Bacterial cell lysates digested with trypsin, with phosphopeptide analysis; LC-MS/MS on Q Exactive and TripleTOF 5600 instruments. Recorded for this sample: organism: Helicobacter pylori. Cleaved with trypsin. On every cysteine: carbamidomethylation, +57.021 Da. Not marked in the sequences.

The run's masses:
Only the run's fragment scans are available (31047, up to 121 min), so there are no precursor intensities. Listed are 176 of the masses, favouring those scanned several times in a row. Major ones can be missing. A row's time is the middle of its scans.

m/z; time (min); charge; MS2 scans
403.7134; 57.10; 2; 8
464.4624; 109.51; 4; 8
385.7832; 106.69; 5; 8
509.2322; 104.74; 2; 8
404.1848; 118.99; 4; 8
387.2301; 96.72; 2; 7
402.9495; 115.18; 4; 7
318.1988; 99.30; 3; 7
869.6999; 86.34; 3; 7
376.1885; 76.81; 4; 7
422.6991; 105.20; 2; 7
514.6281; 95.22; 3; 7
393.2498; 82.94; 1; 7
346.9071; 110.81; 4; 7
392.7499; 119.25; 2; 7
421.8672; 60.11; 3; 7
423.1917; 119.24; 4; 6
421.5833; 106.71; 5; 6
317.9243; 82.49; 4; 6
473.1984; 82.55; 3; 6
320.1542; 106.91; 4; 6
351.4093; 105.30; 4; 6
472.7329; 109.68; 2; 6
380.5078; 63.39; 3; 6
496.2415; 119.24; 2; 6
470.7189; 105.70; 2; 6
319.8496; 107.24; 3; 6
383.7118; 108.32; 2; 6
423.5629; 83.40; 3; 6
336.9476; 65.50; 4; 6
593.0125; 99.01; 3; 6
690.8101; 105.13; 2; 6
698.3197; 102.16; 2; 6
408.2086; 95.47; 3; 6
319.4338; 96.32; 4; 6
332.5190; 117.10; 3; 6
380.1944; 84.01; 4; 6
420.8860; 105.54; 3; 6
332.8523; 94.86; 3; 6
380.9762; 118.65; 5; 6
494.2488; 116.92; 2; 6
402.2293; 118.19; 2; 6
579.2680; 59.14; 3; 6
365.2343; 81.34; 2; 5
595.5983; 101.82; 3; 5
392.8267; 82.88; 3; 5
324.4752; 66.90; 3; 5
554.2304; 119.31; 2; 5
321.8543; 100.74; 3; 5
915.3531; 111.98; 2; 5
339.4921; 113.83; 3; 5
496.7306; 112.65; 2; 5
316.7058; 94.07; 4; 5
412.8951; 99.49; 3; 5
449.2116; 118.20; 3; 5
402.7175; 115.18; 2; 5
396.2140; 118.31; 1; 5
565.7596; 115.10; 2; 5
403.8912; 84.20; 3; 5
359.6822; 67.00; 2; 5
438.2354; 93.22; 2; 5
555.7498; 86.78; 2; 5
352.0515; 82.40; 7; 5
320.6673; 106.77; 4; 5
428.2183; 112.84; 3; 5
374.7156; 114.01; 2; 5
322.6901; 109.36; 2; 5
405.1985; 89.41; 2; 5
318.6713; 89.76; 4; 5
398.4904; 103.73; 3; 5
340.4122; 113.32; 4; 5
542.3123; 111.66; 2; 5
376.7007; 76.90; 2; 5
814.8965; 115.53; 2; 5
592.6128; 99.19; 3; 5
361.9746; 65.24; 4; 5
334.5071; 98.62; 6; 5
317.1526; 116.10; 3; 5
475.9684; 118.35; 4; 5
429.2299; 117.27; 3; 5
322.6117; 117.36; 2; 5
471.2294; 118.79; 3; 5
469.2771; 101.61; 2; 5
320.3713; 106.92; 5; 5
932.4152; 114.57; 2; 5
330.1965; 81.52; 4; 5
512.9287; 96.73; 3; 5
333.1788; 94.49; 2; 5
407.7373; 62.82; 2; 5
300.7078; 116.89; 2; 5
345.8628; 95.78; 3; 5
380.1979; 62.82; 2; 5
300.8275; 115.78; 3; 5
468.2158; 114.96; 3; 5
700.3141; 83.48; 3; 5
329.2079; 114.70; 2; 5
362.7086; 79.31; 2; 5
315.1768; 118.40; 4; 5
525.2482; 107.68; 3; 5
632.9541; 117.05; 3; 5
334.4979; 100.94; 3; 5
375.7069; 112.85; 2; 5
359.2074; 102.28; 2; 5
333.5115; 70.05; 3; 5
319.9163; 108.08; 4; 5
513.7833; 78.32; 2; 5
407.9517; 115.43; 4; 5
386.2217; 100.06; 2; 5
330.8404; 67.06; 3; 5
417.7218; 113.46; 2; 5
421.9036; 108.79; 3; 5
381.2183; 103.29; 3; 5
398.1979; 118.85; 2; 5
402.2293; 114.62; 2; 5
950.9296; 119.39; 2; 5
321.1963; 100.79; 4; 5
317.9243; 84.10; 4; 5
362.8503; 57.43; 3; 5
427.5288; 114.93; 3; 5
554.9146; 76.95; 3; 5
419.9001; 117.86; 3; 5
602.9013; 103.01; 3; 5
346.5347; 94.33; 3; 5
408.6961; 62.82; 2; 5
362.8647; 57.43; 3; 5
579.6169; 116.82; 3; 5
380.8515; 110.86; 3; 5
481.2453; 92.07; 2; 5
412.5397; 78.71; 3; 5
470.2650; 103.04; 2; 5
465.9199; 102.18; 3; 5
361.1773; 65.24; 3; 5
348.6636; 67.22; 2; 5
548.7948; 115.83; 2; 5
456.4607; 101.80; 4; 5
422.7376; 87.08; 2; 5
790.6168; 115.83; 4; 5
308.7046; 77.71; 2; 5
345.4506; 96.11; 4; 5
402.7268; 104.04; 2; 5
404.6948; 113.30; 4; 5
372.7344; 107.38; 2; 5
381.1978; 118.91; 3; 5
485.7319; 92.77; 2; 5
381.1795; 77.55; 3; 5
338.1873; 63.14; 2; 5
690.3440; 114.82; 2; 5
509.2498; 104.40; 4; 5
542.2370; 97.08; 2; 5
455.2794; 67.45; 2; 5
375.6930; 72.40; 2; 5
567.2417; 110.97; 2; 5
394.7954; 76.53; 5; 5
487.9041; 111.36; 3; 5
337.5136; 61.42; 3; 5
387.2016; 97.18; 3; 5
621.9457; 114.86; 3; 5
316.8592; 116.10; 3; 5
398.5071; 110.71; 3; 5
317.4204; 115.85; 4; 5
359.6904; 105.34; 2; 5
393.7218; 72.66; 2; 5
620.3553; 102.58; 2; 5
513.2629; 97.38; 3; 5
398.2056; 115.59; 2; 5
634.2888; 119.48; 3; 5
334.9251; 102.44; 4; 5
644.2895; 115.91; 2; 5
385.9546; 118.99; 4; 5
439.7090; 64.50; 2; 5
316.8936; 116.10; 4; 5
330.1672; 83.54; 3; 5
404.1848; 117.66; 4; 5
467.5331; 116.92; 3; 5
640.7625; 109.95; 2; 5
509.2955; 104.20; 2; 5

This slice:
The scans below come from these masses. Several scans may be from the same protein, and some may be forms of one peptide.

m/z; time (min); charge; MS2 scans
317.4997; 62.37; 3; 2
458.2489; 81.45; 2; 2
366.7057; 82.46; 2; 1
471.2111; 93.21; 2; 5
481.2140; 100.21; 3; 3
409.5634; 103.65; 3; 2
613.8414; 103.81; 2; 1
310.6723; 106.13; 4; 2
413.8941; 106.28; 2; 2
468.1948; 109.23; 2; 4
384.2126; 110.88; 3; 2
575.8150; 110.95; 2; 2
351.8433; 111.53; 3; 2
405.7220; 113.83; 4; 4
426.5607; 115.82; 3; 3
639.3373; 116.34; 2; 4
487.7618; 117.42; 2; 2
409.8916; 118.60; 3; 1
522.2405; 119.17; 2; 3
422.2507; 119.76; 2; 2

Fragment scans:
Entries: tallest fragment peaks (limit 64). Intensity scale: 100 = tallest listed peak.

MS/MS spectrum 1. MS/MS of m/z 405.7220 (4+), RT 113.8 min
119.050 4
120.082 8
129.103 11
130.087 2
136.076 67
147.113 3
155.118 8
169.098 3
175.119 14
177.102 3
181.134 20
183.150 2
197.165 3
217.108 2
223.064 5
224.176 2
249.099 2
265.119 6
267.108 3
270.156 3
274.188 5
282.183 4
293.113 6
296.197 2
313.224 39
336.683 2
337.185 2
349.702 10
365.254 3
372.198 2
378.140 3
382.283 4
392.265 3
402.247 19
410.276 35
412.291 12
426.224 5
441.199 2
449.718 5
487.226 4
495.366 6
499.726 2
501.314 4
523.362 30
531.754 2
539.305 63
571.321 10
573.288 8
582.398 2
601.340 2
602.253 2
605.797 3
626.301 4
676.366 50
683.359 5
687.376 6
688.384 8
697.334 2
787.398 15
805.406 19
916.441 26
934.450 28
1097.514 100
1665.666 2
Peptide candidates:
1. KIAPLYEEHHQVR, probability 0.99
Protein: Chaperone protein ClpB (B0X64_00595, A0A4Y4XP72)
Labelled peaks:
119.050 4 none
120.082 8 none
129.103 11 none
130.087 2 none
136.076 67 imm. Y
147.113 3 none
155.118 8 none
169.098 3 AP internal
175.119 14 y1+
177.102 3 none
181.134 20 none
183.150 2 none
197.165 3 none
217.108 2 none
223.064 5 none
224.176 2 b2-H2O+
249.099 2 EH-H2O internal
265.119 6 YE-CO internal
267.108 3 EH internal
270.156 3 y4++
274.188 5 y2+
282.183 4 IAP internal
293.113 6 YE internal
296.197 2 b3-NH3+
313.224 39 b3+
336.683 2 none
337.185 2 none
349.702 10 none
365.254 3 none
372.198 2 none
378.140 3 none
382.283 4 a4+
392.265 3 b4-H2O+
402.247 19 y3+
410.276 35 b4+
412.291 12 none
426.224 5 none
441.199 2 none
449.718 5 none
487.226 4 none
495.366 6 a5+
499.726 2 none
501.314 4 none
523.362 30 b5+
531.754 2 none
539.305 63 y4+
571.321 10 none
573.288 8 none
582.398 2 none
601.340 2 none
602.253 2 none
605.797 3 y9++
626.301 4 none
676.366 50 y5+
683.359 5 none
687.376 6 none
688.384 8 none
697.334 2 none
787.398 15 y6-H2O+
805.406 19 y6+
916.441 26 y7-H2O+
934.450 28 y7+
1097.514 100 y8+
1665.666 2 none
Likely interfering peptide: KGILIGETRPK, 3+, precursor 404.59. Ions: 147.113 -> y1+, 412.291 -> b4+, 501.314 -> y4+, 582.398 -> b6+, 687.376 -> y6+

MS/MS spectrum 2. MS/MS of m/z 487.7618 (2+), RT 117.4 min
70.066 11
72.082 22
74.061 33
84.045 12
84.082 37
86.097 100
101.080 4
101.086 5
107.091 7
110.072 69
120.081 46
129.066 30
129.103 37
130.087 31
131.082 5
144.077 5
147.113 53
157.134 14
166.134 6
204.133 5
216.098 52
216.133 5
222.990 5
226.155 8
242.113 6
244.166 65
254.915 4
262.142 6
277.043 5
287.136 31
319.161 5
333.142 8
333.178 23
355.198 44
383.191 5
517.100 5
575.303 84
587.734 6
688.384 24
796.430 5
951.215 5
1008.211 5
Peptide candidates:
1. TNAILEGEK, probability 0.99
Protein: Probable dual-specificity RNA methyltransferase RlmN (rlmN, A0AAE7DUU8)
Labelled peaks:
70.066 11 none
72.082 22 none
74.061 33 a1+
84.045 12 imm. E-H2O
84.082 37 imm. K-NH3
86.097 100 imm. L/I
101.080 4 none
101.086 5 none
107.091 7 none
110.072 69 none
120.081 46 none
129.066 30 none
129.103 37 y1-H2O+
130.087 31 y1-NH3+
131.082 5 none
144.077 5 none
147.113 53 y1+
157.134 14 none
166.134 6 none
204.133 5 none
216.098 52 b2+
216.133 5 none
222.990 5 none
226.155 8 none
242.113 6 none
244.166 65 none
254.915 4 none
262.142 6 none
277.043 5 none
287.136 31 b3+
319.161 5 none
333.142 8 none
333.178 23 y3+
355.198 44 none
383.191 5 b4-NH3+
517.100 5 none
575.303 84 y5+
587.734 6 none
688.384 24 y6+
796.430 5 none
951.215 5 none
1008.211 5 none

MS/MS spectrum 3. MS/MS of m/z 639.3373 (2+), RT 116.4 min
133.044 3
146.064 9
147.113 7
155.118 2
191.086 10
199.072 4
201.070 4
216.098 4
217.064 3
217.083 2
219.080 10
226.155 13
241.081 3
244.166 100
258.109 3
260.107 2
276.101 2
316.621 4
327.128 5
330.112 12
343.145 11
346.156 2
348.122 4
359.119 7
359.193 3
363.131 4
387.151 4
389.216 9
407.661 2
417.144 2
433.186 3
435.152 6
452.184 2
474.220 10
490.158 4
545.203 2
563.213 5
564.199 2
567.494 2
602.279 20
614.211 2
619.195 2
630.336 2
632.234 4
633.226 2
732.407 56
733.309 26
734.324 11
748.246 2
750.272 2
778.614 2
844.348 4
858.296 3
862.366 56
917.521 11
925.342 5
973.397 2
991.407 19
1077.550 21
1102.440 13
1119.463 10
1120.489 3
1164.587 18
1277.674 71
Peptide candidates:
1. LSCGKPFVNGAK, probability 0.99
Protein: Large ribosomal subunit protein bL21 (rplU, P56046)
Labelled peaks:
133.044 3 imm. C(cam)
146.064 9 none
147.113 7 y1+
155.118 2 none
191.086 10 none
199.072 4 none
201.070 4 none
216.098 4 none
217.064 3 none
217.083 2 none
219.080 10 none
226.155 13 none
241.081 3 none
244.166 100 none
258.109 3 none
260.107 2 none
276.101 2 none
316.621 4 none
327.128 5 none
330.112 12 none
343.145 11 b3-H2O+
346.156 2 CGK internal
348.122 4 none
359.119 7 none
359.193 3 none
363.131 4 none
387.151 4 none
389.216 9 y4+
407.661 2 none
417.144 2 none
433.186 3 SCGK internal
435.152 6 none
452.184 2 none
474.220 10 none
490.158 4 none
545.203 2 none
563.213 5 none
564.199 2 none
567.494 2 none
602.279 20 none
614.211 2 none
619.195 2 none
630.336 2 p-H2O++
632.234 4 none
633.226 2 none
732.407 56 y7+
733.309 26 none
734.324 11 none
748.246 2 none
750.272 2 none
778.614 2 none
844.348 4 none
858.296 3 none
862.366 56 none
917.521 11 y9+
925.342 5 none
973.397 2 none
991.407 19 none
1077.550 21 y10+
1102.440 13 none
1119.463 10 none
1120.489 3 none
1164.587 18 y11+
1277.674 71 p+
Likely interfering peptide: MSESQSM(+15.99)QEEMQDDPK, 3+, precursor 639.25. Ions: 219.080 -> b2+, 244.166 -> y2+, 348.122 -> b3+, 359.193 -> y3+, 474.220 -> y4+, 563.213 -> b5+, 602.279 -> y5+, 862.366 -> y7+, 925.342 -> b8+, 991.407 -> y8+, 1119.463 -> y9+

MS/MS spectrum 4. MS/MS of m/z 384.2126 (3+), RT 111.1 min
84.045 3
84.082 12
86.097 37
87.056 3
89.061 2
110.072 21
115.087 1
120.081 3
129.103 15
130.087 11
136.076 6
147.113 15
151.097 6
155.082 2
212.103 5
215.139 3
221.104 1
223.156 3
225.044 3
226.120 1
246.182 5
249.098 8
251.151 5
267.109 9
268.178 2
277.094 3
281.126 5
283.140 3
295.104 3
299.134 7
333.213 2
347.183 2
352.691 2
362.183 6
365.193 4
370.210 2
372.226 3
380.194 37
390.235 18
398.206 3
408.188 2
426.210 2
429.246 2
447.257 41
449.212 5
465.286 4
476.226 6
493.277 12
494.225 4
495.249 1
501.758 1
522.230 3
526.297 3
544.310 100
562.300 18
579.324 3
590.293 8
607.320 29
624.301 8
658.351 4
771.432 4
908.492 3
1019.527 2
Peptide candidates:
1. LEHLNPGGSVK, probability 0.99
Protein: Cysteine synthase (DD751_00920, A0A496H8X5)
Labelled peaks:
84.045 3 imm. E-H2O
84.082 12 imm. K-NH3
86.097 37 imm. L/I
87.056 3 imm. N
89.061 2 none
110.072 21 imm. H
115.087 1 none
120.081 3 none
129.103 15 y1-H2O+
130.087 11 y1-NH3+
136.076 6 none
147.113 15 y1+
151.097 6 none
155.082 2 PG internal
212.103 5 NP internal
215.139 3 a2+
221.104 1 none
223.156 3 HL-CO internal
225.044 3 none
226.120 1 none
246.182 5 y2+
249.098 8 EH-H2O internal
251.151 5 HL internal
267.109 9 EH internal
268.178 2 none
277.094 3 none
281.126 5 none
283.140 3 none
295.104 3 none
299.134 7 PGGS internal
333.213 2 y3+
347.183 2 none
352.691 2 b6++
362.183 6 b3-H2O+
365.193 4 HLN internal
370.210 2 none
372.226 3 y4-H2O+
380.194 37 b3+
390.235 18 y4+
398.206 3 PGGSV internal
408.188 2 none
426.210 2 none
429.246 2 y5-H2O+
447.257 41 y5+
449.212 5 none
465.286 4 a4+
476.226 6 none
493.277 12 b4+
494.225 4 none
495.249 1 none
501.758 1 none
522.230 3 none
526.297 3 y6-H2O+
544.310 100 y6+
562.300 18 none
579.324 3 a5+
590.293 8 b5-NH3+
607.320 29 b5+
624.301 8 none
658.351 4 y7+
771.432 4 y8+
908.492 3 y9+
1019.527 2 y10-H2O+

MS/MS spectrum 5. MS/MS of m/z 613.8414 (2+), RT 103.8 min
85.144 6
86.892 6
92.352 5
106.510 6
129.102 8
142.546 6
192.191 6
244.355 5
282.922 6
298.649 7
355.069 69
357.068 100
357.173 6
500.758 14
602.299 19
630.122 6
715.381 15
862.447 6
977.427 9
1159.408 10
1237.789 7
Peptide candidates:
1. KVHFLGQANGR, probability 0.90
Protein: 2-oxoglutarate synthase subunit alpha (F7218_05775, A0A7K1P0Y5)
Labelled peaks:
85.144 6 none
86.892 6 none
92.352 5 none
106.510 6 none
129.102 8 none
142.546 6 none
192.191 6 none
244.355 5 none
282.922 6 none
298.649 7 none
355.069 69 none
357.068 100 none
357.173 6 none
500.758 14 none
602.299 19 y6+
630.122 6 none
715.381 15 y7+
862.447 6 y8+
977.427 9 none
1159.408 10 none
1237.789 7 none

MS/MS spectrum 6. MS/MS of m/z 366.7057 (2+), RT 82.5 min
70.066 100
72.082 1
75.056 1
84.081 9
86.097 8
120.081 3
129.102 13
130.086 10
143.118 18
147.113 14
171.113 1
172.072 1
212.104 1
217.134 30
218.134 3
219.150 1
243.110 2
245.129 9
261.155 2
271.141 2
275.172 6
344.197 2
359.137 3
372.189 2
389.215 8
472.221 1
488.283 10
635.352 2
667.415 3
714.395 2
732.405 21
Peptide candidates:
1. PFVNGAK, probability 0.99
Protein: Large ribosomal subunit protein bL21 (rplU, P56046)
Labelled peaks:
70.066 100 imm. P
72.082 1 imm. V
75.056 1 none
84.081 9 imm. K-NH3
86.097 8 none
120.081 3 imm. F
129.102 13 y1-H2O+
130.086 10 y1-NH3+
143.118 18 none
147.113 14 y1+
171.113 1 none
172.072 1 NG internal
212.104 1 none
217.134 30 a2+
218.134 3 none
219.150 1 none
243.110 2 NGA internal
245.129 9 b2+
261.155 2 none
271.141 2 VNG internal
275.172 6 y3+
344.197 2 b3+
359.137 3 none
372.189 2 y4-NH3+
389.215 8 y4+
472.221 1 none
488.283 10 y5+
635.352 2 y6+
667.415 3 none
714.395 2 none
732.405 21 p+

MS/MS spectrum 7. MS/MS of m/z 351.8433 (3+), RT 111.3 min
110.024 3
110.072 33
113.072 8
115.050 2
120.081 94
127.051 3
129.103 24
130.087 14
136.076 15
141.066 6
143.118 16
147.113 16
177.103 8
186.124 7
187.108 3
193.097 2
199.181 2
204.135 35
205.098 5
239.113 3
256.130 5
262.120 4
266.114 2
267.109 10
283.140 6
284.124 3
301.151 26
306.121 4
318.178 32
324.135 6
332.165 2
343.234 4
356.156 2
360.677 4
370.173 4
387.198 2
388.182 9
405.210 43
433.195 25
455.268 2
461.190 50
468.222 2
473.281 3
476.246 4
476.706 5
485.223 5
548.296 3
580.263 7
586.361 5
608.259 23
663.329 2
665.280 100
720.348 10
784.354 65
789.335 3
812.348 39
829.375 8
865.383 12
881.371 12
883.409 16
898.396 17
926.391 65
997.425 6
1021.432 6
Peptide candidates:
1. GLYGDMNRK, probability 0.90
Protein: Purine-nucleoside phosphorylase (ECC12_01185, A0A0B2EG61)
Labelled peaks:
110.024 3 none
110.072 33 none
113.072 8 none
115.050 2 none
120.081 94 none
127.051 3 none
129.103 24 y1-H2O+
130.087 14 y1-NH3+
136.076 15 imm. Y
141.066 6 none
143.118 16 a2+
147.113 16 y1+
177.103 8 none
186.124 7 none
187.108 3 none
193.097 2 none
199.181 2 none
204.135 35 none
205.098 5 none
239.113 3 none
256.130 5 none
262.120 4 none
266.114 2 none
267.109 10 none
283.140 6 none
284.124 3 none
301.151 26 none
306.121 4 none
318.178 32 none
324.135 6 none
332.165 2 y5++
343.234 4 none
356.156 2 none
360.677 4 y6++
370.173 4 none
387.198 2 none
388.182 9 none
405.210 43 none
433.195 25 none
455.268 2 none
461.190 50 none
468.222 2 none
473.281 3 none
476.246 4 none
476.706 5 none
485.223 5 none
548.296 3 y4+
580.263 7 none
586.361 5 none
608.259 23 none
663.329 2 y5+
665.280 100 none
720.348 10 y6+
784.354 65 none
789.335 3 none
812.348 39 none
829.375 8 none
865.383 12 none
881.371 12 none
883.409 16 y7+
898.396 17 none
926.391 65 none
997.425 6 none
1021.432 6 none
Likely interfering peptide: HEGHFGFNASNGK, 4+, precursor 351.16. Ions: 204.135 -> y2+, 267.109 -> b2+, 318.178 -> y3+, 405.210 -> y4+, 461.190 -> b4+, 476.246 -> y5+, 608.259 -> b5+, 665.280 -> b6+, 812.348 -> b7+, 926.391 -> b8+, 997.425 -> b9+

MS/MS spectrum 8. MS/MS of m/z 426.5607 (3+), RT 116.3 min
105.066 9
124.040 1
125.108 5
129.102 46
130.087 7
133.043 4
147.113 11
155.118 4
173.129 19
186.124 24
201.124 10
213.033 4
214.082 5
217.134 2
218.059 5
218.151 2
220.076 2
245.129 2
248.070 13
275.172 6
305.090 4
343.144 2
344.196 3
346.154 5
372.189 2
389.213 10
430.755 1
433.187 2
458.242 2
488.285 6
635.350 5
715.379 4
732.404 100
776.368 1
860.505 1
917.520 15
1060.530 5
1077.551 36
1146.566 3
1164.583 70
The same neutral mass as scan 3, in a different charge state and at about the same time. Shared peaks include scan 3's y1+, y4+, y7+, y9+, y10+ and y11+.
Peptide candidates:
1. LSCGKPFVNGAK, probability 0.99
Protein: Large ribosomal subunit protein bL21 (rplU, P56046)
Labelled peaks:
105.066 9 none
124.040 1 none
125.108 5 none
129.102 46 y1-H2O+
130.087 7 y1-NH3+
133.043 4 imm. C(cam)
147.113 11 y1+
155.118 4 none
173.129 19 a2+
186.124 24 GK internal
201.124 10 b2+
213.033 4 none
214.082 5 none
217.134 2 PF-CO internal
218.059 5 CG internal
218.151 2 y2+
220.076 2 SC-CO internal
245.129 2 PF internal
248.070 13 SC internal
275.172 6 y3+
305.090 4 SCG internal
343.144 2 b3-H2O+
344.196 3 PFV internal
346.154 5 CGK internal
372.189 2 y4-NH3+
389.213 10 y4+
430.755 1 y8++
433.187 2 SCGK internal
458.242 2 PFVN internal
488.285 6 y5+
635.350 5 y6+
715.379 4 y7-NH3+
732.404 100 y7+
776.368 1 none
860.505 1 y8+
917.520 15 y9+
1060.530 5 b10+
1077.551 36 y10+
1146.566 3 y11-H2O+
1164.583 70 y11+

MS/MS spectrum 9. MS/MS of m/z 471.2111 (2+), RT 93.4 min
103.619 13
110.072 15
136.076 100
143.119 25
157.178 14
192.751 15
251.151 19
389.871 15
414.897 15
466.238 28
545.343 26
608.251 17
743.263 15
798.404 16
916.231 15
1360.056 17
Peptide candidates:
1. GLYGDM(+15.99)NR, probability 0.60
2. none of these, probability 0.40
Protein: Purine-nucleoside phosphorylase (ECC12_01185, A0A0B2EG61), if the peptide is right
Labelled peaks:
103.619 13 none
110.072 15 none
136.076 100 imm. Y
143.119 25 a2+
157.178 14 none
192.751 15 none
251.151 19 none
389.871 15 none
414.897 15 none
466.238 28 none
545.343 26 none
608.251 17 y5+
743.263 15 none
798.404 16 none
916.231 15 none
1360.056 17 none

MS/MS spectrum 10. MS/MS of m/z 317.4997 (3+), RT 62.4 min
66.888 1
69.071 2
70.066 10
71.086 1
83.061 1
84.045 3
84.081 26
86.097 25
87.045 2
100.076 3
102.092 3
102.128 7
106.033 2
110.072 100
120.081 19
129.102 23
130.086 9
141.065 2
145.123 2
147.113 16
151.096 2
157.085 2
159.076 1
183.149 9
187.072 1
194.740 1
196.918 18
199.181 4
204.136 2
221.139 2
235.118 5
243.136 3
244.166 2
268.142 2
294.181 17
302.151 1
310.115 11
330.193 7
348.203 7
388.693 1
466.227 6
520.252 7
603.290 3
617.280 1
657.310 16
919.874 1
Peptide candidates:
1. HPIHGDFK, probability 0.99
Protein: 2-oxoglutarate synthase subunit alpha (F7218_05775, A0A7K1P0Y5)
Labelled peaks:
66.888 1 none
69.071 2 none
70.066 10 imm. P
71.086 1 none
83.061 1 none
84.045 3 none
84.081 26 imm. K-NH3
86.097 25 imm. L/I
87.045 2 none
100.076 3 none
102.092 3 none
102.128 7 none
106.033 2 none
110.072 100 imm. H
120.081 19 imm. F
129.102 23 y1-H2O+
130.086 9 y1-NH3+
141.065 2 none
145.123 2 none
147.113 16 y1+
151.096 2 none
157.085 2 none
159.076 1 none
183.149 9 none
187.072 1 none
194.740 1 none
196.918 18 none
199.181 4 none
204.136 2 none
221.139 2 none
235.118 5 b2+
243.136 3 b4++
244.166 2 none
268.142 2 none
294.181 17 y2+
302.151 1 y5++
310.115 11 HGD internal
330.193 7 b3-H2O+
348.203 7 b3+
388.693 1 none
466.227 6 y4+
520.252 7 PIHGD internal
603.290 3 y5+
617.280 1 none
657.310 16 b6+
919.874 1 none

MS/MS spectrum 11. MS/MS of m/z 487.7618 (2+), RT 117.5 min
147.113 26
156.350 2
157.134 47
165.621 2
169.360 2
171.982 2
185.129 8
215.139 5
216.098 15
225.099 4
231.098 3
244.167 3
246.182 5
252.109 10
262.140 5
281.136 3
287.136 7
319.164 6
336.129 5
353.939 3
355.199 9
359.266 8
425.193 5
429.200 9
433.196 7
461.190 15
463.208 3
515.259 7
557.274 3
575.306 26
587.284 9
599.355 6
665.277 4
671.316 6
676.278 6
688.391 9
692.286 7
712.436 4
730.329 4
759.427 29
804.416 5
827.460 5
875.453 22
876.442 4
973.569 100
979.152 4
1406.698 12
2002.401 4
Same precursor as scan 2 and at about the same time. Recurring here: that scan's b2+, b3+, y1+, y5+ and y6+.
Peptide candidates:
1. TNAILEGEK, probability 0.98
Protein: Probable dual-specificity RNA methyltransferase RlmN (rlmN, A0AAE7DUU8)
Labelled peaks:
147.113 26 y1+
156.350 2 none
157.134 47 none
165.621 2 none
169.360 2 none
171.982 2 none
185.129 8 none
215.139 5 none
216.098 15 b2+
225.099 4 none
231.098 3 none
244.167 3 none
246.182 5 none
252.109 10 none
262.140 5 none
281.136 3 none
287.136 7 b3+
319.164 6 none
336.129 5 none
353.939 3 none
355.199 9 none
359.266 8 none
425.193 5 none
429.200 9 LEGE internal
433.196 7 none
461.190 15 none
463.208 3 none
515.259 7 none
557.274 3 none
575.306 26 y5+
587.284 9 none
599.355 6 none
665.277 4 none
671.316 6 none
676.278 6 none
688.391 9 y6+
692.286 7 none
712.436 4 none
730.329 4 none
759.427 29 y7+
804.416 5 none
827.460 5 none
875.453 22 none
876.442 4 none
973.569 100 none
979.152 4 none
1406.698 12 none
2002.401 4 none

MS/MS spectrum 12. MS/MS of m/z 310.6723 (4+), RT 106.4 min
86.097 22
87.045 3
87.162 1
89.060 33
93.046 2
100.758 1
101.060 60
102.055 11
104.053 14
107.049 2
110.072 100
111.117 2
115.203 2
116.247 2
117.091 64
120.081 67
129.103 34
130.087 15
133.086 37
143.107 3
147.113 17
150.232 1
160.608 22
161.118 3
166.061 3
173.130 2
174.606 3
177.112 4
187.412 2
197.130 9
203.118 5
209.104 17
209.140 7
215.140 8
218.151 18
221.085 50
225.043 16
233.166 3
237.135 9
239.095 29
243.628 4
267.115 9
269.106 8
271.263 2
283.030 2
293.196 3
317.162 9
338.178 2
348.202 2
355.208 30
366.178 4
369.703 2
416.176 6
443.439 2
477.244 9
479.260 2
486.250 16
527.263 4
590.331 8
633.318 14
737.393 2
Peptide candidates:
1. KVHELFMHAK, probability 0.99
Protein: ATP-dependent metallopeptidase FtsH/Yme1/Tma family protein (HGK51_01470, A0ABD7CB16)
Labelled peaks:
86.097 22 imm. L/I
87.045 3 none
87.162 1 none
89.060 33 none
93.046 2 none
100.758 1 none
101.060 60 none
102.055 11 imm. E
104.053 14 imm. M
107.049 2 none
110.072 100 imm. H
111.117 2 none
115.203 2 none
116.247 2 none
117.091 64 none
120.081 67 imm. F
129.103 34 y1-H2O+
130.087 15 y1-NH3+
133.086 37 none
143.107 3 none
147.113 17 y1+
150.232 1 none
160.608 22 none
161.118 3 none
166.061 3 none
173.130 2 none
174.606 3 b3-NH3++
177.112 4 none
187.412 2 none
197.130 9 none
203.118 5 none
209.104 17 HA internal
209.140 7 VH-CO internal
215.140 8 none
218.151 18 y2+
221.085 50 none
225.043 16 none
233.166 3 none
237.135 9 VH internal
239.095 29 none
243.628 4 y4++
267.115 9 none
269.106 8 MH internal
271.263 2 none
283.030 2 none
293.196 3 none
317.162 9 y5++
338.178 2 y8+++
348.202 2 b3-NH3+
355.208 30 y3+
366.178 4 VHE internal
369.703 2 none
416.176 6 FMH internal
443.439 2 none
477.244 9 b4-NH3+
479.260 2 VHEL internal
486.250 16 y4+
527.263 4 HELF internal
590.331 8 b5-NH3+
633.318 14 y5+
737.393 2 b6-NH3+

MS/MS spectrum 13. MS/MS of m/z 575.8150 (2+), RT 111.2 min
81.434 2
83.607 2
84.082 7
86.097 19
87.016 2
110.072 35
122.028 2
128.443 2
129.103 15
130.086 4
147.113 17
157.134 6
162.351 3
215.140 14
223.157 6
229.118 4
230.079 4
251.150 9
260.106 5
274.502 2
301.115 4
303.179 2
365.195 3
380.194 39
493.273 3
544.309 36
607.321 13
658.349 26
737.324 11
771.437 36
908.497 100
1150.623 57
Same neutral mass as scan 4, in a different charge state and at about the same time. The peaks in common include that scan's b3+, b4+, b5+, y1+, y6+, y7+, y8+ and y9+.
Peptide candidates:
1. LEHLNPGGSVK, probability 0.99
Protein: Cysteine synthase (DD751_00920, A0A496H8X5)
Labelled peaks:
81.434 2 none
83.607 2 none
84.082 7 imm. K-NH3
86.097 19 imm. L/I
87.016 2 none
110.072 35 imm. H
122.028 2 none
128.443 2 none
129.103 15 y1-H2O+
130.086 4 y1-NH3+
147.113 17 y1+
157.134 6 none
162.351 3 none
215.140 14 a2+
223.157 6 HL-CO internal
229.118 4 none
230.079 4 none
251.150 9 HL internal
260.106 5 none
274.502 2 none
301.115 4 none
303.179 2 none
365.195 3 HLN internal
380.194 39 b3+
493.273 3 b4+
544.309 36 y6+
607.321 13 b5+
658.349 26 y7+
737.324 11 none
771.437 36 y8+
908.497 100 y9+
1150.623 57 p+

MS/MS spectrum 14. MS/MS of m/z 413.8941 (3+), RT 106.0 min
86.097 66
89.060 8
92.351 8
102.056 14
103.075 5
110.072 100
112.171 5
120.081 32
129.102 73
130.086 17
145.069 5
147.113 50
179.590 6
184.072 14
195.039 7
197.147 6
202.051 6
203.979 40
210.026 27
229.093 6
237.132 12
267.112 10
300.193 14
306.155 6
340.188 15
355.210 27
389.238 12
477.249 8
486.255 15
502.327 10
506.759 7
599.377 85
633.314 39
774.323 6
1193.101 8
The same neutral mass as scan 12, in a different charge state and at about the same time. Shared peaks include that scan's y1+, y3+, y4+ and y5+.
Peptide candidates:
1. KVHELFMHAK, probability 0.99
Protein: ATP-dependent metallopeptidase FtsH/Yme1/Tma family protein (HGK51_01470, A0ABD7CB16)
Labelled peaks:
86.097 66 imm. L/I
89.060 8 none
92.351 8 none
102.056 14 imm. E
103.075 5 none
110.072 100 imm. H
112.171 5 none
120.081 32 imm. F
129.102 73 y1-H2O+
130.086 17 y1-NH3+
145.069 5 none
147.113 50 y1+
179.590 6 none
184.072 14 none
195.039 7 none
197.147 6 none
202.051 6 none
203.979 40 none
210.026 27 none
229.093 6 none
237.132 12 none
267.112 10 none
300.193 14 none
306.155 6 none
340.188 15 none
355.210 27 y3+
389.238 12 none
477.249 8 b4-NH3+
486.255 15 y4+
502.327 10 none
506.759 7 y8++
599.377 85 none
633.314 39 y5+
774.323 6 none
1193.101 8 none

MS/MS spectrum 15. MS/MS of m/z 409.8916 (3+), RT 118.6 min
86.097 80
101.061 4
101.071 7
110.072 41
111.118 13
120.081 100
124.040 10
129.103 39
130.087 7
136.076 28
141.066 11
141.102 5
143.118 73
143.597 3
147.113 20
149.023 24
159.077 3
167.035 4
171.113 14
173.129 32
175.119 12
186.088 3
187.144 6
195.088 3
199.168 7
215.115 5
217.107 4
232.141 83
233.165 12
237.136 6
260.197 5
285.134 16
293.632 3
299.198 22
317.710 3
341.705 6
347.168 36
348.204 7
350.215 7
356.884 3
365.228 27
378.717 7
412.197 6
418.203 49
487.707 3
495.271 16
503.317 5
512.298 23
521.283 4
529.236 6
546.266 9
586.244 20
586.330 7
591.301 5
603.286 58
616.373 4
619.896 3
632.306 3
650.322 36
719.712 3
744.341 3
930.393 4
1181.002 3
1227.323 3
Peptide candidates:
1. KVHFLGQAN(+0.98)GR, probability 0.99
Protein: 2-oxoglutarate synthase subunit alpha (F7218_05775, A0A7K1P0Y5)
Labelled peaks:
86.097 80 imm. L/I
101.061 4 none
101.071 7 imm. Q
110.072 41 imm. H
111.118 13 none
120.081 100 imm. F
124.040 10 none
129.103 39 none
130.087 7 none
136.076 28 none
141.066 11 none
141.102 5 none
143.118 73 LG-CO internal
143.597 3 none
147.113 20 none
149.023 24 none
159.077 3 none
167.035 4 none
171.113 14 LG internal
173.129 32 none
175.119 12 y1+
186.088 3 GQ internal
187.144 6 none
195.088 3 none
199.168 7 none
215.115 5 y2-NH3+
217.107 4 none
232.141 83 y2+
233.165 12 none
237.136 6 VH internal
260.197 5 none
285.134 16 HF internal
293.632 3 y6-NH3++
299.198 22 none
317.710 3 none
341.705 6 b6++
347.168 36 y3+
348.204 7 b3-NH3+
350.215 7 none
356.884 3 none
365.228 27 b3+
378.717 7 none
412.197 6 none
418.203 49 y4+
487.707 3 none
495.271 16 b4-NH3+
503.317 5 none
512.298 23 b4+
521.283 4 none
529.236 6 y5-NH3+
546.266 9 y5+
586.244 20 none
586.330 7 none
591.301 5 none
603.286 58 y6+
616.373 4 none
619.896 3 none
632.306 3 none
650.322 36 none
719.712 3 none
744.341 3 none
930.393 4 none
1181.002 3 none
1227.323 3 none

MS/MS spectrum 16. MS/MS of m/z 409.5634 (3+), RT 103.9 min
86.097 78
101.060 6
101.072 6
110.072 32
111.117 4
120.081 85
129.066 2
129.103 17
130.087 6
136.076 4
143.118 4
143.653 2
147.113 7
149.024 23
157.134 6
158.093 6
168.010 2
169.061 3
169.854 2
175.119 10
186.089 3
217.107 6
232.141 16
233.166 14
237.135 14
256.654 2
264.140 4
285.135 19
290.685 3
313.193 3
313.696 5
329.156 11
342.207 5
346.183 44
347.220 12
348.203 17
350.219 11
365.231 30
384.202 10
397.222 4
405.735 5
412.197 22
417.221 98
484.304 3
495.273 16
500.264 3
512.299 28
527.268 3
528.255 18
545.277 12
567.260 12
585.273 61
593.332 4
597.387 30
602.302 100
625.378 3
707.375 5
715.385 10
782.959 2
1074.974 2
Against scan 15, this peptide measures about 0.98 Da lighter. Shared peaks include scan 15's b3+, b4+, y1+ and y2+. Shifted by that mass: that scan's y3+ to 346.183, y4+ to 417.221, y5+ to 545.277, y6+ to 602.302.
Peptide candidates:
1. KVHFLGQANGR, probability 0.99
Protein: 2-oxoglutarate synthase subunit alpha (F7218_05775, A0A7K1P0Y5)
Labelled peaks:
86.097 78 imm. L/I
101.060 6 none
101.072 6 imm. Q
110.072 32 imm. H
111.117 4 none
120.081 85 imm. F
129.066 2 none
129.103 17 none
130.087 6 none
136.076 4 none
143.118 4 none
143.653 2 none
147.113 7 none
149.024 23 none
157.134 6 none
158.093 6 y1-NH3+
168.010 2 none
169.061 3 none
169.854 2 none
175.119 10 y1+
186.089 3 GQ internal
217.107 6 none
232.141 16 y2+
233.166 14 none
237.135 14 VH internal
256.654 2 b4++
264.140 4 none
285.135 19 HF internal
290.685 3 none
313.193 3 b5++
313.696 5 none
329.156 11 y3-NH3+
342.207 5 none
346.183 44 y3+
347.220 12 b3-H2O+
348.203 17 b3-NH3+
350.219 11 none
365.231 30 b3+
384.202 10 VHF internal
397.222 4 b7-NH3++
405.735 5 b7++
412.197 22 none
417.221 98 y4+
484.304 3 a4+
495.273 16 b4-NH3+
500.264 3 y9++
512.299 28 b4+
527.268 3 none
528.255 18 y5-NH3+
545.277 12 y5+
567.260 12 none
585.273 61 y6-NH3+
593.332 4 none
597.387 30 a5+
602.302 100 y6+
625.378 3 b5+
707.375 5 none
715.385 10 y7+
782.959 2 none
1074.974 2 none

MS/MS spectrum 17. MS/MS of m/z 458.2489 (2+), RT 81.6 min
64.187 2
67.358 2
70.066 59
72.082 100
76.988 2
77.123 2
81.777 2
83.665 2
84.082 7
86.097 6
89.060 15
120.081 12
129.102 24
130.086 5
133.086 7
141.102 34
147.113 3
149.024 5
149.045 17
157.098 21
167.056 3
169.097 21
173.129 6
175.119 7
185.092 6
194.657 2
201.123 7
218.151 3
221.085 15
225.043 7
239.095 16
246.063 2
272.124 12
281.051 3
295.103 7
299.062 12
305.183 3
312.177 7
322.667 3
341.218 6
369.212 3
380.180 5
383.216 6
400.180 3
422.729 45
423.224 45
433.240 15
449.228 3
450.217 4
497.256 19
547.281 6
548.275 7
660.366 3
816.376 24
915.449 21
Peptide candidates:
1. APSLNGASAK, probability 0.99
Protein: Glutamyl-tRNA(Gln) amidotransferase subunit A (gatA, P56114)
Labelled peaks:
64.187 2 none
67.358 2 none
70.066 59 imm. P
72.082 100 none
76.988 2 none
77.123 2 none
81.777 2 none
83.665 2 none
84.082 7 imm. K-NH3
86.097 6 imm. L/I
89.060 15 none
120.081 12 none
129.102 24 y1-H2O+
130.086 5 y1-NH3+
133.086 7 none
141.102 34 a2+
147.113 3 y1+
149.024 5 none
149.045 17 none
157.098 21 none
167.056 3 none
169.097 21 b2+
173.129 6 none
175.119 7 none
185.092 6 none
194.657 2 none
201.123 7 y2-NH3+
218.151 3 y2+
221.085 15 none
225.043 7 none
239.095 16 none
246.063 2 none
272.124 12 none
281.051 3 none
295.103 7 none
299.062 12 none
305.183 3 y3+
312.177 7 none
322.667 3 none
341.218 6 a4+
369.212 3 b4+
380.180 5 none
383.216 6 none
400.180 3 none
422.729 45 y9++
423.224 45 none
433.240 15 y5+
449.228 3 none
450.217 4 none
497.256 19 none
547.281 6 y6+
548.275 7 none
660.366 3 y7+
816.376 24 none
915.449 21 none
Likely interfering peptide: VGDFNAHR, 2+, precursor 458.23. Ions: 157.098 -> b2+, 175.119 -> y1+, 272.124 -> b3+, 312.177 -> y2+, 383.216 -> y3+, 497.256 -> y4+, 816.376 -> y7+

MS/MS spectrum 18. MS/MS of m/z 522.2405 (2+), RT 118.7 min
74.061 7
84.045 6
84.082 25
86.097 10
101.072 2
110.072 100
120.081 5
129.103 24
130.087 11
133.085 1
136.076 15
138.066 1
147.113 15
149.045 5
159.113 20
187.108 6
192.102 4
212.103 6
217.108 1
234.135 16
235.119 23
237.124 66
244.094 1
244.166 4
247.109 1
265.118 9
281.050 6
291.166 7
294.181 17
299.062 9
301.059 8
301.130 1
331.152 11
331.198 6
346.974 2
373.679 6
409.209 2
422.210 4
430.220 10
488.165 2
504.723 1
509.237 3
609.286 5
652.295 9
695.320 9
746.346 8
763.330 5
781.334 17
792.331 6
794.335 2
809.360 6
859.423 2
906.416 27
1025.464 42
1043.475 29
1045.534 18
Peptide candidates:
1. HPNWSMGSK, probability 0.99
Protein: 1-deoxy-D-xylulose 5-phosphate reductoisomerase (dxr, A0AAW8XE85)
Labelled peaks:
74.061 7 none
84.045 6 none
84.082 25 imm. K-NH3
86.097 10 none
101.072 2 none
110.072 100 imm. H
120.081 5 none
129.103 24 y1-H2O+
130.087 11 y1-NH3+
133.085 1 none
136.076 15 none
138.066 1 none
147.113 15 y1+
149.045 5 none
159.113 20 none
187.108 6 none
192.102 4 none
212.103 6 none
217.108 1 b2-H2O+
234.135 16 none
235.119 23 b2+
237.124 66 none
244.094 1 none
244.166 4 none
247.109 1 none
265.118 9 none
281.050 6 none
291.166 7 y3+
294.181 17 none
299.062 9 none
301.059 8 none
301.130 1 none
331.152 11 b3-H2O+
331.198 6 none
346.974 2 none
373.679 6 none
409.209 2 none
422.210 4 y4+
430.220 10 none
488.165 2 none
504.723 1 none
509.237 3 y5+
609.286 5 none
652.295 9 none
695.320 9 y6+
746.346 8 none
763.330 5 none
781.334 17 none
792.331 6 b7-H2O+
794.335 2 none
809.360 6 y7+
859.423 2 none
906.416 27 y8+
1025.464 42 none
1043.475 29 p+
1045.534 18 none

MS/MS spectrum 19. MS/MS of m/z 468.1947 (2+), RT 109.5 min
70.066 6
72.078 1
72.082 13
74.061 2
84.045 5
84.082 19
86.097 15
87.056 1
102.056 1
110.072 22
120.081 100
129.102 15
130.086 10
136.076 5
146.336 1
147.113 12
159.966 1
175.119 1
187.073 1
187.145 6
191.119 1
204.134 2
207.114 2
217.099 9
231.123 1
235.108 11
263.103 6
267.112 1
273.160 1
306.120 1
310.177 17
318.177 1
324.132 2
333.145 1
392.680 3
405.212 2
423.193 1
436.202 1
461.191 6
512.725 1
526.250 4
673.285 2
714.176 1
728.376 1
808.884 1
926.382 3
Peptide candidates:
1. FDM(+15.99)SEYK, probability 0.98
Protein: Chaperone protein ClpB (B0X64_00595, A0A4Y4XP72)
Labelled peaks:
70.066 6 none
72.078 1 none
72.082 13 none
74.061 2 none
84.045 5 imm. E-H2O
84.082 19 imm. K-NH3
86.097 15 none
87.056 1 none
102.056 1 imm. E
110.072 22 none
120.081 100 imm. F
129.102 15 y1-H2O+
130.086 10 y1-NH3+
136.076 5 imm. Y
146.336 1 none
147.113 12 y1+
159.966 1 none
175.119 1 none
187.073 1 none
187.145 6 none
191.119 1 none
204.134 2 none
207.114 2 none
217.099 9 none
231.123 1 none
235.108 11 a2+
263.103 6 b2+
267.112 1 none
273.160 1 none
306.120 1 none
310.177 17 y2+
318.177 1 none
324.132 2 none
333.145 1 none
392.680 3 none
405.212 2 none
423.193 1 none
436.202 1 none
461.191 6 none
512.725 1 none
526.250 4 y4+
673.285 2 y5+
714.176 1 none
728.376 1 none
808.884 1 none
926.382 3 none
Likely interfering peptide: HEGHFGFNASNGK, 3+, precursor 467.88. Ions: 204.134 -> y2+, 318.177 -> y3+, 324.132 -> b3+, 405.212 -> y4+, 461.191 -> b4+

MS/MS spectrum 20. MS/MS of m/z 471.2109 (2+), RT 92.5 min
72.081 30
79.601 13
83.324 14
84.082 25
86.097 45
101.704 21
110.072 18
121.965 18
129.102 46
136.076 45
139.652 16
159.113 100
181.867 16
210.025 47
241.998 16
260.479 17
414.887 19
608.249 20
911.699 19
Peptide candidates:
1. GLYGDM(+15.99)NR, probability 0.60
2. none of these, probability 0.40
Protein: Purine-nucleoside phosphorylase (ECC12_01185, A0A0B2EG61), if the peptide is right
Labelled peaks:
72.081 30 none
79.601 13 none
83.324 14 none
84.082 25 none
86.097 45 imm. L/I
101.704 21 none
110.072 18 none
121.965 18 none
129.102 46 none
136.076 45 imm. Y
139.652 16 none
159.113 100 none
181.867 16 none
210.025 47 none
241.998 16 none
260.479 17 none
414.887 19 none
608.249 20 y5+
911.699 19 none

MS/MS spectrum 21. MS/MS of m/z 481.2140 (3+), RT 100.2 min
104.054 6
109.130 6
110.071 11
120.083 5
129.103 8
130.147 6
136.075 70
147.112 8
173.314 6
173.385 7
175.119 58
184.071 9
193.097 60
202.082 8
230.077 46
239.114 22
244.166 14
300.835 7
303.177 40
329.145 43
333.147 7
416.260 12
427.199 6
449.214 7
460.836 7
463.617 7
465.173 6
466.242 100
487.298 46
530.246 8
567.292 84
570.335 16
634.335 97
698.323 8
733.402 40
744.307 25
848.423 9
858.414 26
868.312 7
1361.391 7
Peptide candidates:
1. GYTHNGNMTYQR, probability 0.90
Protein: Outer membrane protein (HK440_04060, A0AAE7AR21)
Labelled peaks:
104.054 6 imm. M
109.130 6 none
110.071 11 imm. H
120.083 5 none
129.103 8 none
130.147 6 none
136.075 70 imm. Y
147.112 8 none
173.314 6 none
173.385 7 none
175.119 58 y1+
184.071 9 none
193.097 60 a2+
202.082 8 none
230.077 46 none
239.114 22 TH internal
244.166 14 none
300.835 7 none
303.177 40 y2+
329.145 43 none
333.147 7 none
416.260 12 none
427.199 6 none
449.214 7 y3-NH3+
460.836 7 none
463.617 7 none
465.173 6 none
466.242 100 y3+
487.298 46 none
530.246 8 none
567.292 84 y4+
570.335 16 none
634.335 97 none
698.323 8 y5+
733.402 40 none
744.307 25 b7+
848.423 9 none
858.414 26 none
868.312 7 none
1361.391 7 none
Likely interfering peptide: NDVM(+15.99)ALQR, 2+, precursor 481.74. Ions: 230.077 -> b2+, 329.145 -> b3+, 416.260 -> y3+, 487.298 -> y4+, 634.335 -> y5+, 733.402 -> y6+

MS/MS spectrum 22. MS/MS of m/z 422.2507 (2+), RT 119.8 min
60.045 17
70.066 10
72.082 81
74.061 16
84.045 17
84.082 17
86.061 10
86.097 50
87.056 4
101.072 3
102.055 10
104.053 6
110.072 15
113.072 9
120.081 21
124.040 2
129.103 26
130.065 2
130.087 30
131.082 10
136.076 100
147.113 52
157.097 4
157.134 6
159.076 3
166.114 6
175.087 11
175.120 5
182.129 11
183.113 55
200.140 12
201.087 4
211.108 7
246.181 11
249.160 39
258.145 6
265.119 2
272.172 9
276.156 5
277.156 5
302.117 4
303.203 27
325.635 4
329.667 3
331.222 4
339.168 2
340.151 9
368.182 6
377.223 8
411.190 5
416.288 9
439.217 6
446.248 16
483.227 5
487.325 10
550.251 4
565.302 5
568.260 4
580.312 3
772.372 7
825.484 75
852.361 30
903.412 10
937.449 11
Peptide candidates:
1. QVEALGVK, probability 0.99
Protein: Phosphoheptose isomerase (gmhA, A0AAE7TS45)
Labelled peaks:
60.045 17 none
70.066 10 none
72.082 81 imm. V
74.061 16 none
84.045 17 imm. E-H2O
84.082 17 imm. K-NH3
86.061 10 none
86.097 50 imm. L/I
87.056 4 none
101.072 3 a1+
102.055 10 imm. E
104.053 6 none
110.072 15 none
113.072 9 none
120.081 21 none
124.040 2 none
129.103 26 y1-H2O+
130.065 2 none
130.087 30 y1-NH3+
131.082 10 none
136.076 100 none
147.113 52 y1+
157.097 4 none
157.134 6 none
159.076 3 none
166.114 6 none
175.087 11 none
175.120 5 none
182.129 11 none
183.113 55 none
200.140 12 a2+
201.087 4 none
211.108 7 b2-NH3+
246.181 11 y2+
249.160 39 none
258.145 6 none
265.119 2 none
272.172 9 none
276.156 5 none
277.156 5 none
302.117 4 none
303.203 27 y3+
325.635 4 none
329.667 3 none
331.222 4 none
339.168 2 b3-H2O+
340.151 9 b3-NH3+
368.182 6 none
377.223 8 none
411.190 5 b4-NH3+
416.288 9 y4+
439.217 6 none
446.248 16 none
483.227 5 none
487.325 10 y5+
550.251 4 none
565.302 5 none
568.260 4 none
580.312 3 b6-H2O+
772.372 7 none
825.484 75 none
852.361 30 none
903.412 10 none
937.449 11 none

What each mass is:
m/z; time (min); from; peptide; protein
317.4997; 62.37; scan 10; HPIHGDFK; 2-oxoglutarate synthase subunit alpha (A0A7K1P0Y5)
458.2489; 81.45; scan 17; APSLNGASAK; gatA
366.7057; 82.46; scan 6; PFVNGAK; rplU
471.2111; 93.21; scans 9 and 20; GLYGDM(+15.99)NR (uncertain); Purine-nucleoside phosphorylase (A0A0B2EG61), if the peptide is right
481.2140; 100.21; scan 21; GYTHNGNMTYQR; Outer membrane protein (A0AAE7AR21)
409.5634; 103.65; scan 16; KVHFLGQANGR; 2-oxoglutarate synthase subunit alpha (A0A7K1P0Y5)
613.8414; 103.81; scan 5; KVHFLGQANGR; 2-oxoglutarate synthase subunit alpha (A0A7K1P0Y5)
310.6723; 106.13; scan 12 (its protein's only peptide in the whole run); KVHELFMHAK; ATP-dependent metallopeptidase FtsH/Yme1/Tma family protein (A0ABD7CB16) (rests on one peptide)
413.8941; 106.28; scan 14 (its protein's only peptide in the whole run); KVHELFMHAK; ATP-dependent metallopeptidase FtsH/Yme1/Tma family protein (A0ABD7CB16) (rests on one peptide)
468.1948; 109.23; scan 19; FDM(+15.99)SEYK; Chaperone protein ClpB (A0A4Y4XP72)
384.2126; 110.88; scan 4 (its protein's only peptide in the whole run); LEHLNPGGSVK; Cysteine synthase (A0A496H8X5) (rests on one peptide)
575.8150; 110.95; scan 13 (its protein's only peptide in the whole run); LEHLNPGGSVK; Cysteine synthase (A0A496H8X5) (rests on one peptide)
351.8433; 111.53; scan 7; GLYGDMNRK; Purine-nucleoside phosphorylase (A0A0B2EG61)
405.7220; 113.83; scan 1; KIAPLYEEHHQVR; Chaperone protein ClpB (A0A4Y4XP72)
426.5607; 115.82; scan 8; LSCGKPFVNGAK; rplU
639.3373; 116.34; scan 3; LSCGKPFVNGAK; rplU
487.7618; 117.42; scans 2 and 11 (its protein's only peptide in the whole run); TNAILEGEK; rlmN (rests on one peptide)
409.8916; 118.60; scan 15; KVHFLGQAN(+0.98)GR; 2-oxoglutarate synthase subunit alpha (A0A7K1P0Y5)
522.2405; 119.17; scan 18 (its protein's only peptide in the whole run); HPNWSMGSK; dxr (rests on one peptide)
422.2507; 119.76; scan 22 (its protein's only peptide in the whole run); QVEALGVK; gmhA (rests on one peptide)

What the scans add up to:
- Scans 1 and 19: 2 peptides of Chaperone protein ClpB (B0X64_00595, A0A4Y4XP72). These scans cover residues 351-363 and 508-514 of its 742 residues.
- Scans 3, 6 and 8: 2 peptides of Large ribosomal subunit protein bL21 (rplU, P56046). These scans cover residues 48-59 of its 104 residues.
- Scans 5, 10, 15 and 16: 2 peptides of 2-oxoglutarate synthase subunit alpha (F7218_05775, A0A7K1P0Y5). These scans cover residues 127-134 and 351-361 of its 375 residues.